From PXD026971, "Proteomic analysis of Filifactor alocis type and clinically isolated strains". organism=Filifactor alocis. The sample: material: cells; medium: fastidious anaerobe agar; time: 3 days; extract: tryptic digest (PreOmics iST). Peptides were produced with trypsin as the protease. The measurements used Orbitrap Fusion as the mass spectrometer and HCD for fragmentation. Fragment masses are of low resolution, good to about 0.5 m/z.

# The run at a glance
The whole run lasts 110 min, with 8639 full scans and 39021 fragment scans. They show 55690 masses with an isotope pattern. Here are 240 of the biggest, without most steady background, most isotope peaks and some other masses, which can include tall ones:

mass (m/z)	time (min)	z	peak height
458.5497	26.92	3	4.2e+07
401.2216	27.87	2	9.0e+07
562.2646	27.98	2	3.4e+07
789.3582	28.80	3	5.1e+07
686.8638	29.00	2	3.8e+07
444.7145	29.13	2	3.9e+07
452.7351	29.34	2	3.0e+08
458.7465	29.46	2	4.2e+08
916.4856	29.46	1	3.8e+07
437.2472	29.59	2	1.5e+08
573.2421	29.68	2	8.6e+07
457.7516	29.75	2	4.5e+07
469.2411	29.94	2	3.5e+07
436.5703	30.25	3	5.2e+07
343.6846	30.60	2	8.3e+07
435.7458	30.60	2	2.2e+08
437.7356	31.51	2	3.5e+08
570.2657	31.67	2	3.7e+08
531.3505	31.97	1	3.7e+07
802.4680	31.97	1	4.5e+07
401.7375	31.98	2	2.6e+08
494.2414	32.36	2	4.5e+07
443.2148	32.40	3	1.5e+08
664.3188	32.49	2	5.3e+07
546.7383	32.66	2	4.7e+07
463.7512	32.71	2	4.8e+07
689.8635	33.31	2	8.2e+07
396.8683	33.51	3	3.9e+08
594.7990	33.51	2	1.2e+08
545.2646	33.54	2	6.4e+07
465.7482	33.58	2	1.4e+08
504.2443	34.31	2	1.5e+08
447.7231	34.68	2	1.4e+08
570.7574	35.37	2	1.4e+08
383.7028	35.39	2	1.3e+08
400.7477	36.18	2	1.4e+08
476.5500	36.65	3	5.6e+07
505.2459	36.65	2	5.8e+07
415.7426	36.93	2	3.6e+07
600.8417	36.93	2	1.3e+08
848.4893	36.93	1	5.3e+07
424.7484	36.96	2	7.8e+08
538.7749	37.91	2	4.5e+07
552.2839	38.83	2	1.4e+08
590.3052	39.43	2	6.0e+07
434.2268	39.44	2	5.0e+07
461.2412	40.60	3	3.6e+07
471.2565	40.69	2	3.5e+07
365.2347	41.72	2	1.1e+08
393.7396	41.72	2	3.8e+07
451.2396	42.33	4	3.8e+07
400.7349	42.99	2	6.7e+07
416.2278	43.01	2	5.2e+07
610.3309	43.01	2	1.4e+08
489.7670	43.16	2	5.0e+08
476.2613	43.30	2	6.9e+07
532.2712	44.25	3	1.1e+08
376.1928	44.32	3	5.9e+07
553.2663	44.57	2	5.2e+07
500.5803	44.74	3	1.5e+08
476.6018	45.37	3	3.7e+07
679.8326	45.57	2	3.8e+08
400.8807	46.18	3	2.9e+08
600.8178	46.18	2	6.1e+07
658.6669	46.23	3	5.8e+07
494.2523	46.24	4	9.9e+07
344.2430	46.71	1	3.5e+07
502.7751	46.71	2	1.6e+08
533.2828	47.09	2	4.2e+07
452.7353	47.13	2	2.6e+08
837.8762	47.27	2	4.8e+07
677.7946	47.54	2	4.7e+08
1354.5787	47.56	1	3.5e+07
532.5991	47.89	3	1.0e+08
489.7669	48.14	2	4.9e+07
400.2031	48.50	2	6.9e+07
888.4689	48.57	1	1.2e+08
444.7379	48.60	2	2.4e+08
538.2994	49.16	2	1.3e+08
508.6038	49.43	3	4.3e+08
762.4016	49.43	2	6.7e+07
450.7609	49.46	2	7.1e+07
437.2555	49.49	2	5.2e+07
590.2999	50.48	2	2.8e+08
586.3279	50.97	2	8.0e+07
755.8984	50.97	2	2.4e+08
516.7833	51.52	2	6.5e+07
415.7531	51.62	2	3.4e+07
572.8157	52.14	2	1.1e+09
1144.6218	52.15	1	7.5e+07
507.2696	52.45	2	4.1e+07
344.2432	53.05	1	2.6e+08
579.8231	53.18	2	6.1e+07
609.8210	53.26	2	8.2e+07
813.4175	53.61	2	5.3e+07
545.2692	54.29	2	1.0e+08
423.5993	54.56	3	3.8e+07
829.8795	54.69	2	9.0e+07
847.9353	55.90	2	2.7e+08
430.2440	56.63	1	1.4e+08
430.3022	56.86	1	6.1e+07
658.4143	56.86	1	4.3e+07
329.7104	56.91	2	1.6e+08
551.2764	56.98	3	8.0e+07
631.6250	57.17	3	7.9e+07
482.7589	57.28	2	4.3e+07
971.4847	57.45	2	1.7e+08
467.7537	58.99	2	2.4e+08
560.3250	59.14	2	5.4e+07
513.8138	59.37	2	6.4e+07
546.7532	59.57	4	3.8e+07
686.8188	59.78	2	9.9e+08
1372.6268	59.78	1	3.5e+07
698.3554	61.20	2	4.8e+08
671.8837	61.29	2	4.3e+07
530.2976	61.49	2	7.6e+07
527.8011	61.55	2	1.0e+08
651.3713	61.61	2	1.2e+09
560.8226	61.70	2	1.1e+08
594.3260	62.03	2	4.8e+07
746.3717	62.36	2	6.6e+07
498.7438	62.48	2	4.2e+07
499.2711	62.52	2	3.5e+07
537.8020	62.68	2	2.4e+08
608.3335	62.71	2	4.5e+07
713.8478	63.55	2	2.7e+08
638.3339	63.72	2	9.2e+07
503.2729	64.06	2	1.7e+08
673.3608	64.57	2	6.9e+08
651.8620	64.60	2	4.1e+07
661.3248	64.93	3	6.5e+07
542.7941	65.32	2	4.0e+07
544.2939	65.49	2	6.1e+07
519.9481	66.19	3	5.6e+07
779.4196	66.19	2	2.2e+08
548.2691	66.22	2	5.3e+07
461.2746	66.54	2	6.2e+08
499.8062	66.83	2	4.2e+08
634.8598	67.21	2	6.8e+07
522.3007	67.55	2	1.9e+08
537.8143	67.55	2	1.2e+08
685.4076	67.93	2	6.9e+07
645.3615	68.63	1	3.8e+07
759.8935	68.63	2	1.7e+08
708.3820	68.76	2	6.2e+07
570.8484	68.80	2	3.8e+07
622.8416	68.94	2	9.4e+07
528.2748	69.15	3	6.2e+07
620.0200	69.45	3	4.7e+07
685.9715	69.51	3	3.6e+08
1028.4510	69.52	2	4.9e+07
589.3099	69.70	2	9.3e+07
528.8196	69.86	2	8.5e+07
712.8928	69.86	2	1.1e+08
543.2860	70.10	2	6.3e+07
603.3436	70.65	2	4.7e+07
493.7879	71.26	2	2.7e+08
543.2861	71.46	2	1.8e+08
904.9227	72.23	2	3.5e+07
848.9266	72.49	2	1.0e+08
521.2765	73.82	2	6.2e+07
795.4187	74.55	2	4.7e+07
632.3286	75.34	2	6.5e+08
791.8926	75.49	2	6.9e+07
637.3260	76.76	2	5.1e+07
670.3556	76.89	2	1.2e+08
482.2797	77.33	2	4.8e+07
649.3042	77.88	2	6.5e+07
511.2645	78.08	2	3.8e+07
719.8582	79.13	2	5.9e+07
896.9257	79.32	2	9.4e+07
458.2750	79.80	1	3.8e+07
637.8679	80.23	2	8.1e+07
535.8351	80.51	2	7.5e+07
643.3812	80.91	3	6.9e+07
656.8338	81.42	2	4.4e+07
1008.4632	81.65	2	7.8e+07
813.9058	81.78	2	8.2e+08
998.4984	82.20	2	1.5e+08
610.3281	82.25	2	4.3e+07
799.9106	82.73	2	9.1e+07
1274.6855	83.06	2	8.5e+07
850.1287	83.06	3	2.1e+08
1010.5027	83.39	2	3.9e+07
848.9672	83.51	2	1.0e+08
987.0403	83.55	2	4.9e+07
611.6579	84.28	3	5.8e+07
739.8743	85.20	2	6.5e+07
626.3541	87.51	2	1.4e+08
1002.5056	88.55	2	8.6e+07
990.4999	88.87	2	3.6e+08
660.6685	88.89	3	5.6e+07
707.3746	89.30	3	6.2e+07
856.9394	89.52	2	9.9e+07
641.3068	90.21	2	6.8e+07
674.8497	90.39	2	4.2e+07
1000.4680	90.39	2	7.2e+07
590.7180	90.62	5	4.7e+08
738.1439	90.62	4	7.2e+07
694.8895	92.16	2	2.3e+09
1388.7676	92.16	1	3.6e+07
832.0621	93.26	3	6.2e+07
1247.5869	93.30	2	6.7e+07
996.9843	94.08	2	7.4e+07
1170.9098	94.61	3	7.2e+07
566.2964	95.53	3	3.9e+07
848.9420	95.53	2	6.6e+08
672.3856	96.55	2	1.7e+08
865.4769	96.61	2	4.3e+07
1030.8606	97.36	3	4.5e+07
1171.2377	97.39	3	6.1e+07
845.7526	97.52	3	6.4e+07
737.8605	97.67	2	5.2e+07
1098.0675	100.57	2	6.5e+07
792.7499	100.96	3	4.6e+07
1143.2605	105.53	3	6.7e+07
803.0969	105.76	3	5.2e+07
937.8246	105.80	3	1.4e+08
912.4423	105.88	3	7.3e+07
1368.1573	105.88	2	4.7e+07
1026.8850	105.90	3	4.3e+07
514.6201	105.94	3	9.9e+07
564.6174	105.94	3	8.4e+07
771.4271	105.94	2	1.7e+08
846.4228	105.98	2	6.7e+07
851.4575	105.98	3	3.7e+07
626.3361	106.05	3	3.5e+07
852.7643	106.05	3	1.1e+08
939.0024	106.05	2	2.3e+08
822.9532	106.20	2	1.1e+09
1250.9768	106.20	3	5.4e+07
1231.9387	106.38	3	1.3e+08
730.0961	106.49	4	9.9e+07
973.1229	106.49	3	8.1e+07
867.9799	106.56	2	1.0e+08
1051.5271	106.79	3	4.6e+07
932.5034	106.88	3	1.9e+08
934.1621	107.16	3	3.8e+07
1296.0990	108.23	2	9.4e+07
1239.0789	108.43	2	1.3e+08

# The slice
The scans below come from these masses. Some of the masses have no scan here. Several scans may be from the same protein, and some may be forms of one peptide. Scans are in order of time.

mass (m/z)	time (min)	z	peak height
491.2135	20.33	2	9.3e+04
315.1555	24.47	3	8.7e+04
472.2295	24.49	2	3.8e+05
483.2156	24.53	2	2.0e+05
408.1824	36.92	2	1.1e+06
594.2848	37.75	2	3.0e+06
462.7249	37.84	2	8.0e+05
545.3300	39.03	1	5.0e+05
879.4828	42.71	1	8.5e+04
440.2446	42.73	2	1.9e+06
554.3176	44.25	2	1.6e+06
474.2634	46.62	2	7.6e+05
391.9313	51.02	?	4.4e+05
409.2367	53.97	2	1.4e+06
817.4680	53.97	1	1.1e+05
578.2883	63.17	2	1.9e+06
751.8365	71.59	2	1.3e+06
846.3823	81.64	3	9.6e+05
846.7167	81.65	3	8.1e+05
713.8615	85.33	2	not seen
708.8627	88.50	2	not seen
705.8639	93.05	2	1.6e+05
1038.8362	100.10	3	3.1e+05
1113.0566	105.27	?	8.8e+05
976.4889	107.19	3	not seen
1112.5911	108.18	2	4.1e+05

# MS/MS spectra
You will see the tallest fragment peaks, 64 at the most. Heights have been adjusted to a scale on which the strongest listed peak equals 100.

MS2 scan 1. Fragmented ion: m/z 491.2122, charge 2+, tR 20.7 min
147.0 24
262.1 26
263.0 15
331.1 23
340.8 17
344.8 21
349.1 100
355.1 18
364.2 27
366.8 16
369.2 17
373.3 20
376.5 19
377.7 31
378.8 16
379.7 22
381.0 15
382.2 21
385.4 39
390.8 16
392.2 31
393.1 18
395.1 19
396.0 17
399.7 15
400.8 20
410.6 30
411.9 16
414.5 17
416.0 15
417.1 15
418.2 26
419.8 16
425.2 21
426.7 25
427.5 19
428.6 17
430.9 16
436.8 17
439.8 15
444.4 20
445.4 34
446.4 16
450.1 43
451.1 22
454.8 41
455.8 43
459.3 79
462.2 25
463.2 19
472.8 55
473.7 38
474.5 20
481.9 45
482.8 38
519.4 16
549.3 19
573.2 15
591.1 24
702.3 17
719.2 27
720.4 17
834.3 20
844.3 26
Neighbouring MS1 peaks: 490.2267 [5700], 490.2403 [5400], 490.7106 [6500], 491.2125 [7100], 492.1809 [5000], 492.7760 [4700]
Putative IDs:
- M(+15.99)DQELSDK - 99%
Source protein: phosphoserine phosphatase (HMPREF0389_01116, D6GQY8)
Peak labels:
349.1,y3
481.9,precursor-H2O++
719.2,y6
262.1,y2
462.2,y4
147.0,y1
591.1,y5
331.1,y3-H2O
834.3,y7
263.0,b2
573.2,y5-H2O

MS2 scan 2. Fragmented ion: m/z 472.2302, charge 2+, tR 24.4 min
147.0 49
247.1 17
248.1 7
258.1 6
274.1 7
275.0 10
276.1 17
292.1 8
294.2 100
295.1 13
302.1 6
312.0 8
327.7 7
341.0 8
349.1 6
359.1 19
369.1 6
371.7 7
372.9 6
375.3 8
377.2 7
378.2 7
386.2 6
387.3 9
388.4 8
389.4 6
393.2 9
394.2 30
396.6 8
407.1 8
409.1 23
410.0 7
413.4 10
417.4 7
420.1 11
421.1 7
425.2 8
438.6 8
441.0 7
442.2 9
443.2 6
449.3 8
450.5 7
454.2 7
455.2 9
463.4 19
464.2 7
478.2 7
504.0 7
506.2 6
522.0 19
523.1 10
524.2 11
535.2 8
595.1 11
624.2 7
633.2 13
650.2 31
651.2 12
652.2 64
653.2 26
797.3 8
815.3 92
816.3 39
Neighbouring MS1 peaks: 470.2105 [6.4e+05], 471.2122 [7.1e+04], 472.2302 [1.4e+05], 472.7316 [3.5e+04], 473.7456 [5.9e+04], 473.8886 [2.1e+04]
Putative IDs:
- KYGADDFK - 99%
Source protein: phosphoserine phosphatase (HMPREF0389_01116, D6GQY8)
Peak labels:
294.2,y2
815.3,y7
652.2,y6
147.0,y1
816.3,y7 M+1
650.2,b6
653.2,y6 M+1
409.1,y3
463.4,precursor-H2O++
276.1,y2-H2O
633.2,b6-NH3
651.2,b6 M+1
595.1,y5
420.1,b4
524.2,y4
275.0,b2-NH3
292.1,b2
535.2,b5
410.0,y3 M+1
274.1,b2-H2O
349.1,b3
506.2,y4-H2O

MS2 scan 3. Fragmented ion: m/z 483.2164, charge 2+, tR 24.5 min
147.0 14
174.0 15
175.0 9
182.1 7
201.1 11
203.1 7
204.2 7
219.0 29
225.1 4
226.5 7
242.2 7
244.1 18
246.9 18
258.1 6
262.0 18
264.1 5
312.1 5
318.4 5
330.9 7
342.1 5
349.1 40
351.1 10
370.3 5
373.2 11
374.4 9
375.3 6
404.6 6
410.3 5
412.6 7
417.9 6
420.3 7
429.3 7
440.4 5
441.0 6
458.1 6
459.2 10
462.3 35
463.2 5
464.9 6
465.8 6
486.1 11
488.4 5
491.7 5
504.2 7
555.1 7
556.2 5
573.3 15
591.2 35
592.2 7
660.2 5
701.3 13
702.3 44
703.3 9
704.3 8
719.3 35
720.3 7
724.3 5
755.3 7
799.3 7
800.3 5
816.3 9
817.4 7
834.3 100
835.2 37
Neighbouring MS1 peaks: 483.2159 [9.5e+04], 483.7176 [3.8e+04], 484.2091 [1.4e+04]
Relative to scan 1, the neutral mass is about 15.99 Da lighter. The peaks in common include that scan's y1, y2, y3, y4, y5, y6 and y7. Shifted by that mass: scan 1's b2 to 246.9.
Putative IDs:
- MDQELSDK - 99%
Source protein: phosphoserine phosphatase (HMPREF0389_01116, D6GQY8)
Peak labels:
834.3,y7
702.3,y6-NH3
349.1,y3
835.2,y7 M+1
462.3,y4
719.3,y6
591.2,y5
219.0,a2
246.9,b2
244.1,y2-H2O
262.0,y2
573.3,y5-H2O
147.0,y1
701.3,y6-H2O
486.1,b4-H2O
351.1,y6-H2O++
703.3,y6-NH3 M+1
816.3,y7-H2O
592.2,y5 M+1
720.3,y6 M+1
504.2,b4
463.2,y4 M+1

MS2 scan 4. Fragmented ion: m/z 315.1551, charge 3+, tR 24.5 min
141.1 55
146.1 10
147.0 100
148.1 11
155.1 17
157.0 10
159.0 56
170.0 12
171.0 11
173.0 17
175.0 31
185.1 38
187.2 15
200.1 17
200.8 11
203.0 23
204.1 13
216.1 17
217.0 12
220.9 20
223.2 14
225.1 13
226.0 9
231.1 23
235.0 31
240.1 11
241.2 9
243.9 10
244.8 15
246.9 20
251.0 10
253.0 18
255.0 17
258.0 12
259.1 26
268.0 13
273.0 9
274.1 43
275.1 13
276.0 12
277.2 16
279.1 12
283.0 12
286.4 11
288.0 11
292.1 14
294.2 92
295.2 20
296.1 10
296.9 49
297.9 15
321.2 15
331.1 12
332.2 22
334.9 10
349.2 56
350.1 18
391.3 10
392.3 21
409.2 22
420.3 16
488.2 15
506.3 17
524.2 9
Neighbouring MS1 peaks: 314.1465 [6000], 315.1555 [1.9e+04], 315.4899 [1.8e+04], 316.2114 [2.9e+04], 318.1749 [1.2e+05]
Same neutral mass as scan 2, in a different charge state and at about the same time. The peaks in common include scan 2's b2, b3, b4, y1, y2, y3 and y4.
Putative IDs:
- KYGADDFK - 99%
Source protein: phosphoserine phosphatase (HMPREF0389_01116, D6GQY8)
Peak labels:
147.0,y1
294.2,y2
349.2,b3
175.0,b3++
409.2,y3
350.1,b3 M+1
420.3,b4
321.2,a3
292.1,b2
524.2,y4

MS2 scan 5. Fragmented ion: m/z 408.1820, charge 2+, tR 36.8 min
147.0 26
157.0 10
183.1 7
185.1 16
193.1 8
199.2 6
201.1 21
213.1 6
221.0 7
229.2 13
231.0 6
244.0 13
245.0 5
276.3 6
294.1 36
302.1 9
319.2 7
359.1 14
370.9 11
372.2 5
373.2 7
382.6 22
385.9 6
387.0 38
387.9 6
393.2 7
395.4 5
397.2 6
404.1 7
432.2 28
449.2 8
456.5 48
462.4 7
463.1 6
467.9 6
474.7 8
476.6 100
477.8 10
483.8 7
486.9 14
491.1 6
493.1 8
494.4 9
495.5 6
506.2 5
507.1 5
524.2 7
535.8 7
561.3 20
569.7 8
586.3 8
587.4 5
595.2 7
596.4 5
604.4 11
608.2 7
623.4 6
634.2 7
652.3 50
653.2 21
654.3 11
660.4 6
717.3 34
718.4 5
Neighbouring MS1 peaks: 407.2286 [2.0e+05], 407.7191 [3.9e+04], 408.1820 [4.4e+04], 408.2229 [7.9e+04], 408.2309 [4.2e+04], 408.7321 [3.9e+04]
Against scan 4, this peptide measures about 128.09 Da lighter. The peaks in common include that scan's y1, y2 and y4. Moved by the same mass: scan 4's b3 to 221.0 (b2 here).
Putative IDs:
- YGADDFK - 85%
Source protein: phosphoserine phosphatase (HMPREF0389_01116, D6GQY8)
Peak labels:
652.3,y6
294.1,y2
147.0,y1
653.2,y6 M+1
193.1,a2
221.0,b2
595.2,y5
524.2,y4
634.2,y6-H2O
506.2,y4-H2O

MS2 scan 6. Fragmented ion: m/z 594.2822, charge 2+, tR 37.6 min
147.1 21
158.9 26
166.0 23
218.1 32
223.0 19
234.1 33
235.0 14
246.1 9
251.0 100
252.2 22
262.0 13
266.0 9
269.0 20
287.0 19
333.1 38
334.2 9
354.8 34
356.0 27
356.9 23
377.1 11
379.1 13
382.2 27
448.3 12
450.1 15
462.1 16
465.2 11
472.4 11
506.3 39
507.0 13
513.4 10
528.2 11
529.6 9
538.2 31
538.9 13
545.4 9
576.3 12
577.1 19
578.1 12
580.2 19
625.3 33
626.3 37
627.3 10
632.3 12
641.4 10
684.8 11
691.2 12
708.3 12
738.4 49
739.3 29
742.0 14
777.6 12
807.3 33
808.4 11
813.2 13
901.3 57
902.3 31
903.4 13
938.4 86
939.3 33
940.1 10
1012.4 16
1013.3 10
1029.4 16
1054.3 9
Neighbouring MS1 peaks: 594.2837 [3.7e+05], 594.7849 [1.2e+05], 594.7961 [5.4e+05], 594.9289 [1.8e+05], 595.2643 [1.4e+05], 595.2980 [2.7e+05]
Putative IDs:
- ASQYIYEGEK - 99%
Source protein: phosphoserine phosphatase (HMPREF0389_01116, D6GQY8)
Peak labels:
901.3,y7
738.4,y6
333.1,y3
625.3,y5
902.3,y7 M+1
739.3,y6 M+1
158.9,b2
147.1,y1
269.0,b3-H2O
287.0,b3
462.1,y4
1029.4,y8
1012.4,y8-NH3
450.1,b4
708.3,b6-H2O
1013.3,y8-NH3 M+1

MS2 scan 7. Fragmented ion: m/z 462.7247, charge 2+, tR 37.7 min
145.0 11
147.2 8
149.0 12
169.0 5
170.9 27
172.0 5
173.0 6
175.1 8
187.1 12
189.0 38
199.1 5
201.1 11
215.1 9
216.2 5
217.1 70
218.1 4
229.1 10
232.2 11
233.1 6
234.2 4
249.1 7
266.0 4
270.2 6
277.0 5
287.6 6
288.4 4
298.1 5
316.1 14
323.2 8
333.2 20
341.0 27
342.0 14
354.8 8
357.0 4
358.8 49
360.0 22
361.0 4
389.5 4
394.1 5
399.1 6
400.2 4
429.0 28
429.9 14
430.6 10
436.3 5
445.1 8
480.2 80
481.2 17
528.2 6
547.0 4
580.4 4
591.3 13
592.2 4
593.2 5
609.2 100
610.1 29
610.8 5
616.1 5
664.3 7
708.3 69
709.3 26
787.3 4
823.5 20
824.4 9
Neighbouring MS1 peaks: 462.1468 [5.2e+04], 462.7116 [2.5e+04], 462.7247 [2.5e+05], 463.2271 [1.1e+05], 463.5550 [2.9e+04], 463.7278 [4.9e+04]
Putative IDs:
- TDVEFTGR - 99%
Source protein: phosphoserine phosphatase (HMPREF0389_01116, D6GQY8)
Peak labels:
609.2,y5
480.2,y4
217.1,b2
708.3,y6
189.0,a2
610.1,y5 M+1
709.3,y6 M+1
333.2,y3
823.5,y7
481.2,y4 M+1
316.1,b3
591.3,y5-H2O
232.2,y2
824.4,y7 M+1
215.1,y2-NH3
175.1,y1
445.1,b4
199.1,b2-H2O
298.1,b3-H2O

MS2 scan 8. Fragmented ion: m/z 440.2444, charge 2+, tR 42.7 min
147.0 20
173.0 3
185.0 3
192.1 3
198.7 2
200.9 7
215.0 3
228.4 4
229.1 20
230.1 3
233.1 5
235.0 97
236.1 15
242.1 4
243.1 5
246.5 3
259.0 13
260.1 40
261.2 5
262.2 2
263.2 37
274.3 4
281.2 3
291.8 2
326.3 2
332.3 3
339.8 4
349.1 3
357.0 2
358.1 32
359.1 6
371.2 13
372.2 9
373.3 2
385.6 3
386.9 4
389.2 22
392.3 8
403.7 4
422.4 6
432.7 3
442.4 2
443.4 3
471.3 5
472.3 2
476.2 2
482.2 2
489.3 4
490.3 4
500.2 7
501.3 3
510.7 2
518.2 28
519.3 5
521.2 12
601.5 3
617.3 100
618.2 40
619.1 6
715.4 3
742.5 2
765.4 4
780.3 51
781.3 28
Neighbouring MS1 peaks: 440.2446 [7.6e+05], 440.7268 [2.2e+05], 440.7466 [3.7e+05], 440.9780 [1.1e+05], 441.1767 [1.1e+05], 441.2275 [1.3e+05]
Putative IDs:
- VYVEELK - 99%
Source protein: phosphoserine phosphatase (HMPREF0389_01116, D6GQY8)
Peak labels:
617.3,y5
235.0,a2
780.3,y6
618.2,y5 M+1
260.1,y2
263.2,b2
781.3,y6 M+1
518.2,y4
389.2,y3
147.0,y1
371.2,y3-H2O
500.2,y4-H2O
243.1,y2-NH3
519.3,y4 M+1
242.1,y2-H2O
715.4,b6-H2O

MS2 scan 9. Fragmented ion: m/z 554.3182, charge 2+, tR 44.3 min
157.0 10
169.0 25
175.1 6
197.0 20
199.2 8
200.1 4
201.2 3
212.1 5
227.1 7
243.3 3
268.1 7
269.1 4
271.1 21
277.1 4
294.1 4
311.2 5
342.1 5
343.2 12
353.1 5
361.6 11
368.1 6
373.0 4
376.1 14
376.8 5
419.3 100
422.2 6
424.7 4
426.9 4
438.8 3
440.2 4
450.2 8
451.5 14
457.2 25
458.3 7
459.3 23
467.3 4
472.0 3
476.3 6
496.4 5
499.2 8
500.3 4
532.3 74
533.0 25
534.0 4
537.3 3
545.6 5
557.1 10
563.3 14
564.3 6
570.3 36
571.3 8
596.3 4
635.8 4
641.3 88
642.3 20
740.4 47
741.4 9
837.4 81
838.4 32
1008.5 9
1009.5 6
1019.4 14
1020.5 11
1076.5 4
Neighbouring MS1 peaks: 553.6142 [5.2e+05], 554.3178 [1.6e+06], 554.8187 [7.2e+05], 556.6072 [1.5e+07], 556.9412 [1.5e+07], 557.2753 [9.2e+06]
Putative IDs:
- VGNPVAINPAR - 99%
Source protein: phosphoserine phosphatase (HMPREF0389_01116, D6GQY8)
Peak labels:
419.3,y8++
641.3,y6
837.4,y8
740.4,y7
570.3,y5
838.4,y8 M+1
457.2,y4
271.1,b3
642.3,y6 M+1
343.2,y3
157.0,b2
1008.5,y10
741.4,y7 M+1
571.3,y5 M+1
450.2,b5-NH3
458.3,y4 M+1
175.1,y1
368.1,b4
476.3,y9++
1009.5,y10 M+1
440.2,y4-NH3
467.3,b5

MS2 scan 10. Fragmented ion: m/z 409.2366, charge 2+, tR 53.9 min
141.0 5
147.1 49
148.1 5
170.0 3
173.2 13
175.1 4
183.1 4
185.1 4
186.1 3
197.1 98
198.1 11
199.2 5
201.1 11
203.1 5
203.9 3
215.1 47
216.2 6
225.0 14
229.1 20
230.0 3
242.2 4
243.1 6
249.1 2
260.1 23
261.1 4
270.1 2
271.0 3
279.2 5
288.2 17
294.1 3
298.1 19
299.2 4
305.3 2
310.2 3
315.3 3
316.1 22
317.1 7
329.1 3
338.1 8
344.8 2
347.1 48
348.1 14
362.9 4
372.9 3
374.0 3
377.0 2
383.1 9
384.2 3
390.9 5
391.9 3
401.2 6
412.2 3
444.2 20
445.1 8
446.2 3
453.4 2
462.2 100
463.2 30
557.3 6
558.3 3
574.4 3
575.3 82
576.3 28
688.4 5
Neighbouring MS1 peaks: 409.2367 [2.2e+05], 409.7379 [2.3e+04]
Putative IDs:
- ELLDSIK - 99%
Source protein: phosphoserine phosphatase (HMPREF0389_01116, D6GQY8)
Peak labels:
462.2,y4
575.3,y5
147.1,y1
347.1,y3
215.1,a2
463.2,y4 M+1
576.3,y5 M+1
260.1,y2
444.2,y4-H2O
288.2,y5++
225.0,b2-H2O
338.1,b3-H2O
557.3,y5-H2O
688.4,y6
242.2,y2-H2O

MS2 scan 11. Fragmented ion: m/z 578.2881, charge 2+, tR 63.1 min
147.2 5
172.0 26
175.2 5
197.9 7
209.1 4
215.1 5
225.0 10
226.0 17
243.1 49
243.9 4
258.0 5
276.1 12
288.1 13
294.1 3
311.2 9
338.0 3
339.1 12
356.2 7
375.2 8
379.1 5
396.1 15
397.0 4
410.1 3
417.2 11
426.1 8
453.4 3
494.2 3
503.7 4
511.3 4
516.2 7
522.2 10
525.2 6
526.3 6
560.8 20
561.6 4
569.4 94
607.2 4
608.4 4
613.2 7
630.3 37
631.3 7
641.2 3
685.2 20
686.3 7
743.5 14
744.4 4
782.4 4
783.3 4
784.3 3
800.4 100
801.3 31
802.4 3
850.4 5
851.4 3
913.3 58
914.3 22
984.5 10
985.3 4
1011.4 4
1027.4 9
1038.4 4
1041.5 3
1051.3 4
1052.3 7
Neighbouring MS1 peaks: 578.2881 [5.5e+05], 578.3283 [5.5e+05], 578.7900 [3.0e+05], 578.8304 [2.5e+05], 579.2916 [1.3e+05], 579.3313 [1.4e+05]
Putative IDs:
- NGAIDYFVEK - 99%
Source protein: phosphoserine phosphatase (HMPREF0389_01116, D6GQY8)
Peak labels:
800.4,y6
569.4,precursor-H2O++
913.3,y7
243.1,b3
801.3,y6 M+1
172.0,b2
914.3,y7 M+1
685.2,y5
226.0,b3-NH3
276.1,y2
339.1,b4-NH3
984.5,y8
225.0,b3-H2O
522.2,y4
375.2,y3
686.3,y5 M+1
356.2,b4
147.2,y1
215.1,a3
258.0,y2-H2O
783.3,y6-NH3
782.4,y6-H2O
985.3,y8 M+1
1041.5,y9
338.0,b4-H2O

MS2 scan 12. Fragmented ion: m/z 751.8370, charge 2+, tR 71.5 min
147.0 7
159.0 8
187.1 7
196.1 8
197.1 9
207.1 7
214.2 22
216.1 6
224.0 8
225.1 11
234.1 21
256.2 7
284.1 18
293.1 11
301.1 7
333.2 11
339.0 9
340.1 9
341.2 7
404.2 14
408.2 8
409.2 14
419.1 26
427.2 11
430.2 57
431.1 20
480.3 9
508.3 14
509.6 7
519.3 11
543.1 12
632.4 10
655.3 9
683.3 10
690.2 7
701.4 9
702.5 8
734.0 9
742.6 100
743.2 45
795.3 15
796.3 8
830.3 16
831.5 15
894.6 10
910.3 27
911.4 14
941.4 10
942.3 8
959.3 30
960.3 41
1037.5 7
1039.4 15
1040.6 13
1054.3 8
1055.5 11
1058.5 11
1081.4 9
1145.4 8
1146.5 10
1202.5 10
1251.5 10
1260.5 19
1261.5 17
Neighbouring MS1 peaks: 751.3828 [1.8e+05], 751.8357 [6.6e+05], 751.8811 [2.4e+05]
Putative IDs:
- QGDYEDYLDAVSK - 99%
Source protein: phosphoserine phosphatase (HMPREF0389_01116, D6GQY8)
Peak labels:
742.6,precursor-H2O++
910.3,y8
234.1,y2
284.1,b3-NH3
1039.4,y9
795.3,y7
911.4,y8 M+1
404.2,y4
519.3,y5
333.2,y3
632.4,y6
1202.5,y10
1251.5,b11-H2O
1081.4,b9-H2O
796.3,y7 M+1
690.2,b6-H2O
301.1,b3
147.0,y1
216.1,y2-H2O

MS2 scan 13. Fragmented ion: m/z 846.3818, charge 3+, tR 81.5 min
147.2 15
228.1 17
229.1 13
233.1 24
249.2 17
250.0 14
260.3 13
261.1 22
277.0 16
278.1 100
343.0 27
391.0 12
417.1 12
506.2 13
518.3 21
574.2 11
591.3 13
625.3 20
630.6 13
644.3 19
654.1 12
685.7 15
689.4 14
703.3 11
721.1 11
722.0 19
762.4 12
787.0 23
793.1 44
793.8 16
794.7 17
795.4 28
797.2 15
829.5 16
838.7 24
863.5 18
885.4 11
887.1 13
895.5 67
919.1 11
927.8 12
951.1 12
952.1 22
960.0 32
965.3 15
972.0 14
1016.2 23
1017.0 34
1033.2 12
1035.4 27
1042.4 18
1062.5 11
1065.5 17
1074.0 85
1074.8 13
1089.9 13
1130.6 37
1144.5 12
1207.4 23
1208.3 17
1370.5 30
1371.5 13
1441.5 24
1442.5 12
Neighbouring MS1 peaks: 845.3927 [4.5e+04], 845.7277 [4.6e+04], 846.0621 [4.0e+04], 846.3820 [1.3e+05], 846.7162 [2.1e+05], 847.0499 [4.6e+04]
Putative IDs:
- YNIDLENSFAYGDTHGDFAM(+15.99)LK - 99%
Source protein: phosphoserine phosphatase (HMPREF0389_01116, D6GQY8)
Peak labels:
278.1,b2
1074.0,y19++
895.5,y16++
1130.6,y20++
960.0,y17++
1370.5,y12
1035.4,y9
838.7,y15++
1441.5,y13
1207.4,y11
518.3,y9++
625.3,y5
794.7,y14++
1208.3,y11 M+1
829.5,y15-H2O++
147.2,y1
685.7,y12++
1371.5,y12 M+1
506.2,b4
1442.5,y13 M+1
391.0,b3
721.1,y13++

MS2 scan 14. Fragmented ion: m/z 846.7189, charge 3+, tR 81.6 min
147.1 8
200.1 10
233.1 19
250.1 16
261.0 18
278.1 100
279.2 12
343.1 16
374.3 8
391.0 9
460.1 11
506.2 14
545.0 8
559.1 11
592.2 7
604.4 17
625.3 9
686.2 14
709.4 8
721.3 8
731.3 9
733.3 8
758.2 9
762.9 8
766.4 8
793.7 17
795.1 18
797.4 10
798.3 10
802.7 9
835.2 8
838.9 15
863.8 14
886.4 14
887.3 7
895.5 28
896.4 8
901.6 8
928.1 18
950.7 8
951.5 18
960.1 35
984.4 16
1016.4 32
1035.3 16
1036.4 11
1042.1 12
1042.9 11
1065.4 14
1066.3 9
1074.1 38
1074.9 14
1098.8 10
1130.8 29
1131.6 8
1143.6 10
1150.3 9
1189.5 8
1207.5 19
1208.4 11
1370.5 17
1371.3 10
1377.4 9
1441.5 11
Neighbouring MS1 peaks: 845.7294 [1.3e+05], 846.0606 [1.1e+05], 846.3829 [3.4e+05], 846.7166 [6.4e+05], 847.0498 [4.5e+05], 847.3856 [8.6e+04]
Putative IDs:
- YNIDLENSFAYGDTHGDFAM(+15.99)LK as its M+1 isotope - 99%
Source protein: phosphoserine phosphatase (HMPREF0389_01116, D6GQY8)
Peak labels:
278.1,b2
1074.1,y19++
960.1,y17++
1016.4,y18++
895.5,y16++
1207.5,y11
795.1,y14++
604.4,y11++
1370.5,y12
1035.3,y9
250.1,a2
506.2,b4
886.4,y16-H2O++
1036.4,y9 M+1
1441.5,y13
1208.4,y11 M+1
797.4,y7
1371.3,y12 M+1
391.0,b3
625.3,y5
731.3,b6-NH3
1189.5,y11-H2O
721.3,y13++
147.1,y1
374.3,b3-NH3

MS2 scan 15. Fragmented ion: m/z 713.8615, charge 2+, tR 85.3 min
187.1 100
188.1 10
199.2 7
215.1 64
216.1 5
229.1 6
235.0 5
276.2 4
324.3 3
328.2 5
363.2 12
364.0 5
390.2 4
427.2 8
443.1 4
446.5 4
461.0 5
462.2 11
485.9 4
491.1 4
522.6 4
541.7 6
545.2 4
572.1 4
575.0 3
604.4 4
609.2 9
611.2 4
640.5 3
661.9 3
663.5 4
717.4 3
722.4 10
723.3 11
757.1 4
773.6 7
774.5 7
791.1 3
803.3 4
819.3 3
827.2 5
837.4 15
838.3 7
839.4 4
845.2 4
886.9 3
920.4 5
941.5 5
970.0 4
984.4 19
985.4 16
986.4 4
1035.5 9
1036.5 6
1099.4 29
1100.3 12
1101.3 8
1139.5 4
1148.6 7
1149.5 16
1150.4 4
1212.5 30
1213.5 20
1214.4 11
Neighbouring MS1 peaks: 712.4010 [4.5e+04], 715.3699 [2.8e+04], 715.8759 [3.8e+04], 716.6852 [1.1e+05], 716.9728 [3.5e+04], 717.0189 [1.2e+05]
Putative IDs:
- TLLDFDLM(+15.99)VSEK - 99%
Source protein: phosphoserine phosphatase (HMPREF0389_01116, D6GQY8)
Peak labels:
187.1,a2
215.1,b2
1212.5,y10
1099.4,y9
1213.5,y10 M+1
984.4,y8
837.4,y7
1100.3,y9 M+1
363.2,y3
462.2,y4
722.4,y6
609.2,y5
838.3,y7 M+1
328.2,b3
443.1,b4
276.2,y2
819.3,y7-H2O

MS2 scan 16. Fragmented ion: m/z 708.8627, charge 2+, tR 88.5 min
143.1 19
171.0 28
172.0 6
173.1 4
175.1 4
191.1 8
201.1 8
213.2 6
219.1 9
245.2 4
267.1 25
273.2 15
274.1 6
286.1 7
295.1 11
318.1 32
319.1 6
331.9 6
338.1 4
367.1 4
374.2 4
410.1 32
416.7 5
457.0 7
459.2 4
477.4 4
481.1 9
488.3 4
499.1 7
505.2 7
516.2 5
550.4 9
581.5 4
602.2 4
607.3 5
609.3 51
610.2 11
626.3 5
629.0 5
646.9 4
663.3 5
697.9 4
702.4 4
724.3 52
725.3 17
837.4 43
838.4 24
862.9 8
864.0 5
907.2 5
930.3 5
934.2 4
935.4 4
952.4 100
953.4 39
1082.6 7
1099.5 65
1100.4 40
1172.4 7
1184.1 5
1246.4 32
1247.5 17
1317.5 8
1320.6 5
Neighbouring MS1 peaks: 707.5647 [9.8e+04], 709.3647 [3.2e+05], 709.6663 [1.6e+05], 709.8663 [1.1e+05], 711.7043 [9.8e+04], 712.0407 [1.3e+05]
Putative IDs:
- VAFFDIDGTIYR - 99%
Source protein: phosphoserine phosphatase (HMPREF0389_01116, D6GQY8)
Peak labels:
952.4,y8
1099.5,y9
724.3,y6
609.3,y5
837.4,y7
1100.4,y9 M+1
953.4,y8 M+1
1246.4,y10
318.1,b3
410.1,y7-H2O++
171.0,b2
838.4,y7 M+1
143.1,a2
725.3,y6 M+1
1247.5,y10 M+1
610.2,y5 M+1
550.4,y9++
1317.5,y11
935.4,y8-NH3
175.1,y1
338.1,y2

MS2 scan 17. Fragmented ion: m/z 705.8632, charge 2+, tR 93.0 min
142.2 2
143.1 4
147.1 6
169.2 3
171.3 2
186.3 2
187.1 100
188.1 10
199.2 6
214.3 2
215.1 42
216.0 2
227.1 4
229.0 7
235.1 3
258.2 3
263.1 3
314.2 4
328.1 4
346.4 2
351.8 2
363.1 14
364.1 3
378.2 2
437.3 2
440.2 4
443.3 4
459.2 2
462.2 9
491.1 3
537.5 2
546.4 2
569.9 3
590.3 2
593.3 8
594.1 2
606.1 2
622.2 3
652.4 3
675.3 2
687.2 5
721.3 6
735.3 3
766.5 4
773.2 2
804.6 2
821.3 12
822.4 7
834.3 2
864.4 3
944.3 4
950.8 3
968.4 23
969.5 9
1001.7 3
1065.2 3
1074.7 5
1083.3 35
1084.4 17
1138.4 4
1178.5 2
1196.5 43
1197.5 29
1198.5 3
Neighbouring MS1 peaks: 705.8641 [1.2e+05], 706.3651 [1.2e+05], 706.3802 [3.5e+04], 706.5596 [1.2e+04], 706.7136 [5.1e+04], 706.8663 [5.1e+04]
Relative to scan 15, the neutral mass is about 16.00 Da lighter. The peaks in common include that scan's b2, b3, b4, y3 and y4. Moved by the same mass: scan 15's y5 to 593.3, y7 to 821.3, y8 to 968.4, y9 to 1083.3, y10 to 1196.5.
Putative IDs:
- TLLDFDLMVSEK - 99%
Source protein: phosphoserine phosphatase (HMPREF0389_01116, D6GQY8)
Peak labels:
187.1,a2
1196.5,y10
215.1,b2
1083.3,y9
1197.5,y10 M+1
968.4,y8
1084.4,y9 M+1
363.1,y3
821.3,y7
969.5,y8 M+1
462.2,y4
593.3,y5
822.4,y7 M+1
147.1,y1
328.1,b3
443.3,b4
364.1,y3 M+1
1178.5,y10-H2O
594.1,y5 M+1
590.3,b5

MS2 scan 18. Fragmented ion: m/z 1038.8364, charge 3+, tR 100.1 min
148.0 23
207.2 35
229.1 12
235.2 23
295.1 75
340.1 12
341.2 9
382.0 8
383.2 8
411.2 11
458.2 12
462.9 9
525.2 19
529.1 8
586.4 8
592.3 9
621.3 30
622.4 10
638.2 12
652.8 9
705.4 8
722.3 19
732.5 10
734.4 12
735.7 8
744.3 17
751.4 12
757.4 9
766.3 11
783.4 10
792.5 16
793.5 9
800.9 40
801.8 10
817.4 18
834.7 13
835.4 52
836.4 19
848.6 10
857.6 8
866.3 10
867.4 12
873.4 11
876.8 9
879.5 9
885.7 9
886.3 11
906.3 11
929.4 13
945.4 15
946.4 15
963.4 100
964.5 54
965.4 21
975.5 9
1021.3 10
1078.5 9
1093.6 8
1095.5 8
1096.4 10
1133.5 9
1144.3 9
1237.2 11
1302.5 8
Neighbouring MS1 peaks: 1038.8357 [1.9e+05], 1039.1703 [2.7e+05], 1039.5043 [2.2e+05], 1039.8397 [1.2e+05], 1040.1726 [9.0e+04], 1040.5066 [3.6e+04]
Putative IDs:
- KDTIYTLQPNQANLIDVEETANNFSFE - 99%
Source protein: phosphoserine phosphatase (HMPREF0389_01116, D6GQY8)
Peak labels:
963.4,b8
295.1,y2
835.4,b7
800.9,b14++
621.3,b5
148.0,y1
836.4,b7 M+1
722.3,b6
817.4,b7-H2O
744.3,b13++
946.4,b8-NH3
945.4,b8-H2O
929.4,y8
458.2,b4
622.4,b5 M+1
848.6,b15-H2O++
1144.3,b20++
529.1,y4
1093.6,b19++
857.6,b15++
1302.5,b11
382.0,y3

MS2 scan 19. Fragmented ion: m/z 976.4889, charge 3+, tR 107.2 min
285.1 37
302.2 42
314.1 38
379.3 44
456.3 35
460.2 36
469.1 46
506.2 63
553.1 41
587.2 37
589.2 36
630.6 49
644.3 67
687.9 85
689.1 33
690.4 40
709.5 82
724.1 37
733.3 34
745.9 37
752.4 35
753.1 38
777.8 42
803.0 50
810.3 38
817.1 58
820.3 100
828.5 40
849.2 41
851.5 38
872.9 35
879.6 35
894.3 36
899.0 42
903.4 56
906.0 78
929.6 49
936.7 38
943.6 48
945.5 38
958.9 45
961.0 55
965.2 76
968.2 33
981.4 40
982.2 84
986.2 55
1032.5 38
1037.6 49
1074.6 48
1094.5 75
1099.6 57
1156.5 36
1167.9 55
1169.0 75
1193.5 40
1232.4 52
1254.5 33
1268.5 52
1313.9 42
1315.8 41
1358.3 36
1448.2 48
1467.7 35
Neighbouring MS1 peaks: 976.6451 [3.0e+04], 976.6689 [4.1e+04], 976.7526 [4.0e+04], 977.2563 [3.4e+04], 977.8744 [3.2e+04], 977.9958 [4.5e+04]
Putative IDs: not identified

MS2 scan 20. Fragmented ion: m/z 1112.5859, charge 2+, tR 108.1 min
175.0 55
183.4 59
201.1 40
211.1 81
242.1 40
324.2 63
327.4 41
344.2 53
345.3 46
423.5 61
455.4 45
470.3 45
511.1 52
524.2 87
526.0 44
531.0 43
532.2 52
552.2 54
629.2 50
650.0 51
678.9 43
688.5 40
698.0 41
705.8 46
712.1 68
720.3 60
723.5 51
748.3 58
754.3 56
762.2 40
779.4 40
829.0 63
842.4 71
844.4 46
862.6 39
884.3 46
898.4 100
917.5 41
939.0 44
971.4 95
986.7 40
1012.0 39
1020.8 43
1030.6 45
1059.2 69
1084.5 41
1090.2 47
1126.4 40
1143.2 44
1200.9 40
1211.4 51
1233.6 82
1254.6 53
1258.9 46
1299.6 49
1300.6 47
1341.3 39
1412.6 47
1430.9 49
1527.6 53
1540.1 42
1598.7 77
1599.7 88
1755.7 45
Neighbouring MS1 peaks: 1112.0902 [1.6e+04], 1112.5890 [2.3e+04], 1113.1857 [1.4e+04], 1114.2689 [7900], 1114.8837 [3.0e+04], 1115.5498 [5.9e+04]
Putative IDs: unknown

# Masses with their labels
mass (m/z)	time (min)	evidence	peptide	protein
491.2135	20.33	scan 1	M(+15.99)DQELSDK	phosphoserine phosphatase (D6GQY8)
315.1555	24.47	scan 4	KYGADDFK	phosphoserine phosphatase (D6GQY8)
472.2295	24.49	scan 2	KYGADDFK	phosphoserine phosphatase (D6GQY8)
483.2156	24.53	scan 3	MDQELSDK	phosphoserine phosphatase (D6GQY8)
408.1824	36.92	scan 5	YGADDFK	phosphoserine phosphatase (D6GQY8)
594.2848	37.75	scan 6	ASQYIYEGEK	phosphoserine phosphatase (D6GQY8)
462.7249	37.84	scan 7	TDVEFTGR	phosphoserine phosphatase (D6GQY8)
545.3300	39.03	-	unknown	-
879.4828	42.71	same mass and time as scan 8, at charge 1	VYVEELK	phosphoserine phosphatase (D6GQY8)
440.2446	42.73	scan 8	VYVEELK	phosphoserine phosphatase (D6GQY8)
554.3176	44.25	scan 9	VGNPVAINPAR	phosphoserine phosphatase (D6GQY8)
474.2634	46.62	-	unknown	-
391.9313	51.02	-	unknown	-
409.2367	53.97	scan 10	ELLDSIK	phosphoserine phosphatase (D6GQY8)
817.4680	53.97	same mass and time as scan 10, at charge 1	ELLDSIK	phosphoserine phosphatase (D6GQY8)
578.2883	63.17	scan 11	NGAIDYFVEK	phosphoserine phosphatase (D6GQY8)
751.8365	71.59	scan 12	QGDYEDYLDAVSK	phosphoserine phosphatase (D6GQY8)
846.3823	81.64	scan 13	YNIDLENSFAYGDTHGDFAM(+15.99)LK	phosphoserine phosphatase (D6GQY8)
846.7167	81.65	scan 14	YNIDLENSFAYGDTHGDFAM(+15.99)LK as its M+1 isotope	phosphoserine phosphatase (D6GQY8)
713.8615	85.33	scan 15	TLLDFDLM(+15.99)VSEK	phosphoserine phosphatase (D6GQY8)
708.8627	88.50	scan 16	VAFFDIDGTIYR	phosphoserine phosphatase (D6GQY8)
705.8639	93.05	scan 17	TLLDFDLMVSEK	phosphoserine phosphatase (D6GQY8)
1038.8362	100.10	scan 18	KDTIYTLQPNQANLIDVEETANNFSFE	phosphoserine phosphatase (D6GQY8)
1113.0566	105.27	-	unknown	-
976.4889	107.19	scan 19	unknown	-
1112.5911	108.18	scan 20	unknown	-

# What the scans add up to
- Scans 1, 2, 3, 4, 5, 6, 7, 8, 9, 10, 11, 12, 13, 14, 15, 16, 17 and 18: 14 peptides of phosphoserine phosphatase (HMPREF0389_01116, D6GQY8). These scans cover residues 5-16, 26-37, 50-69, 74-81, 126-143, 158-189, 191-216 and 224-250 of its 250 residues.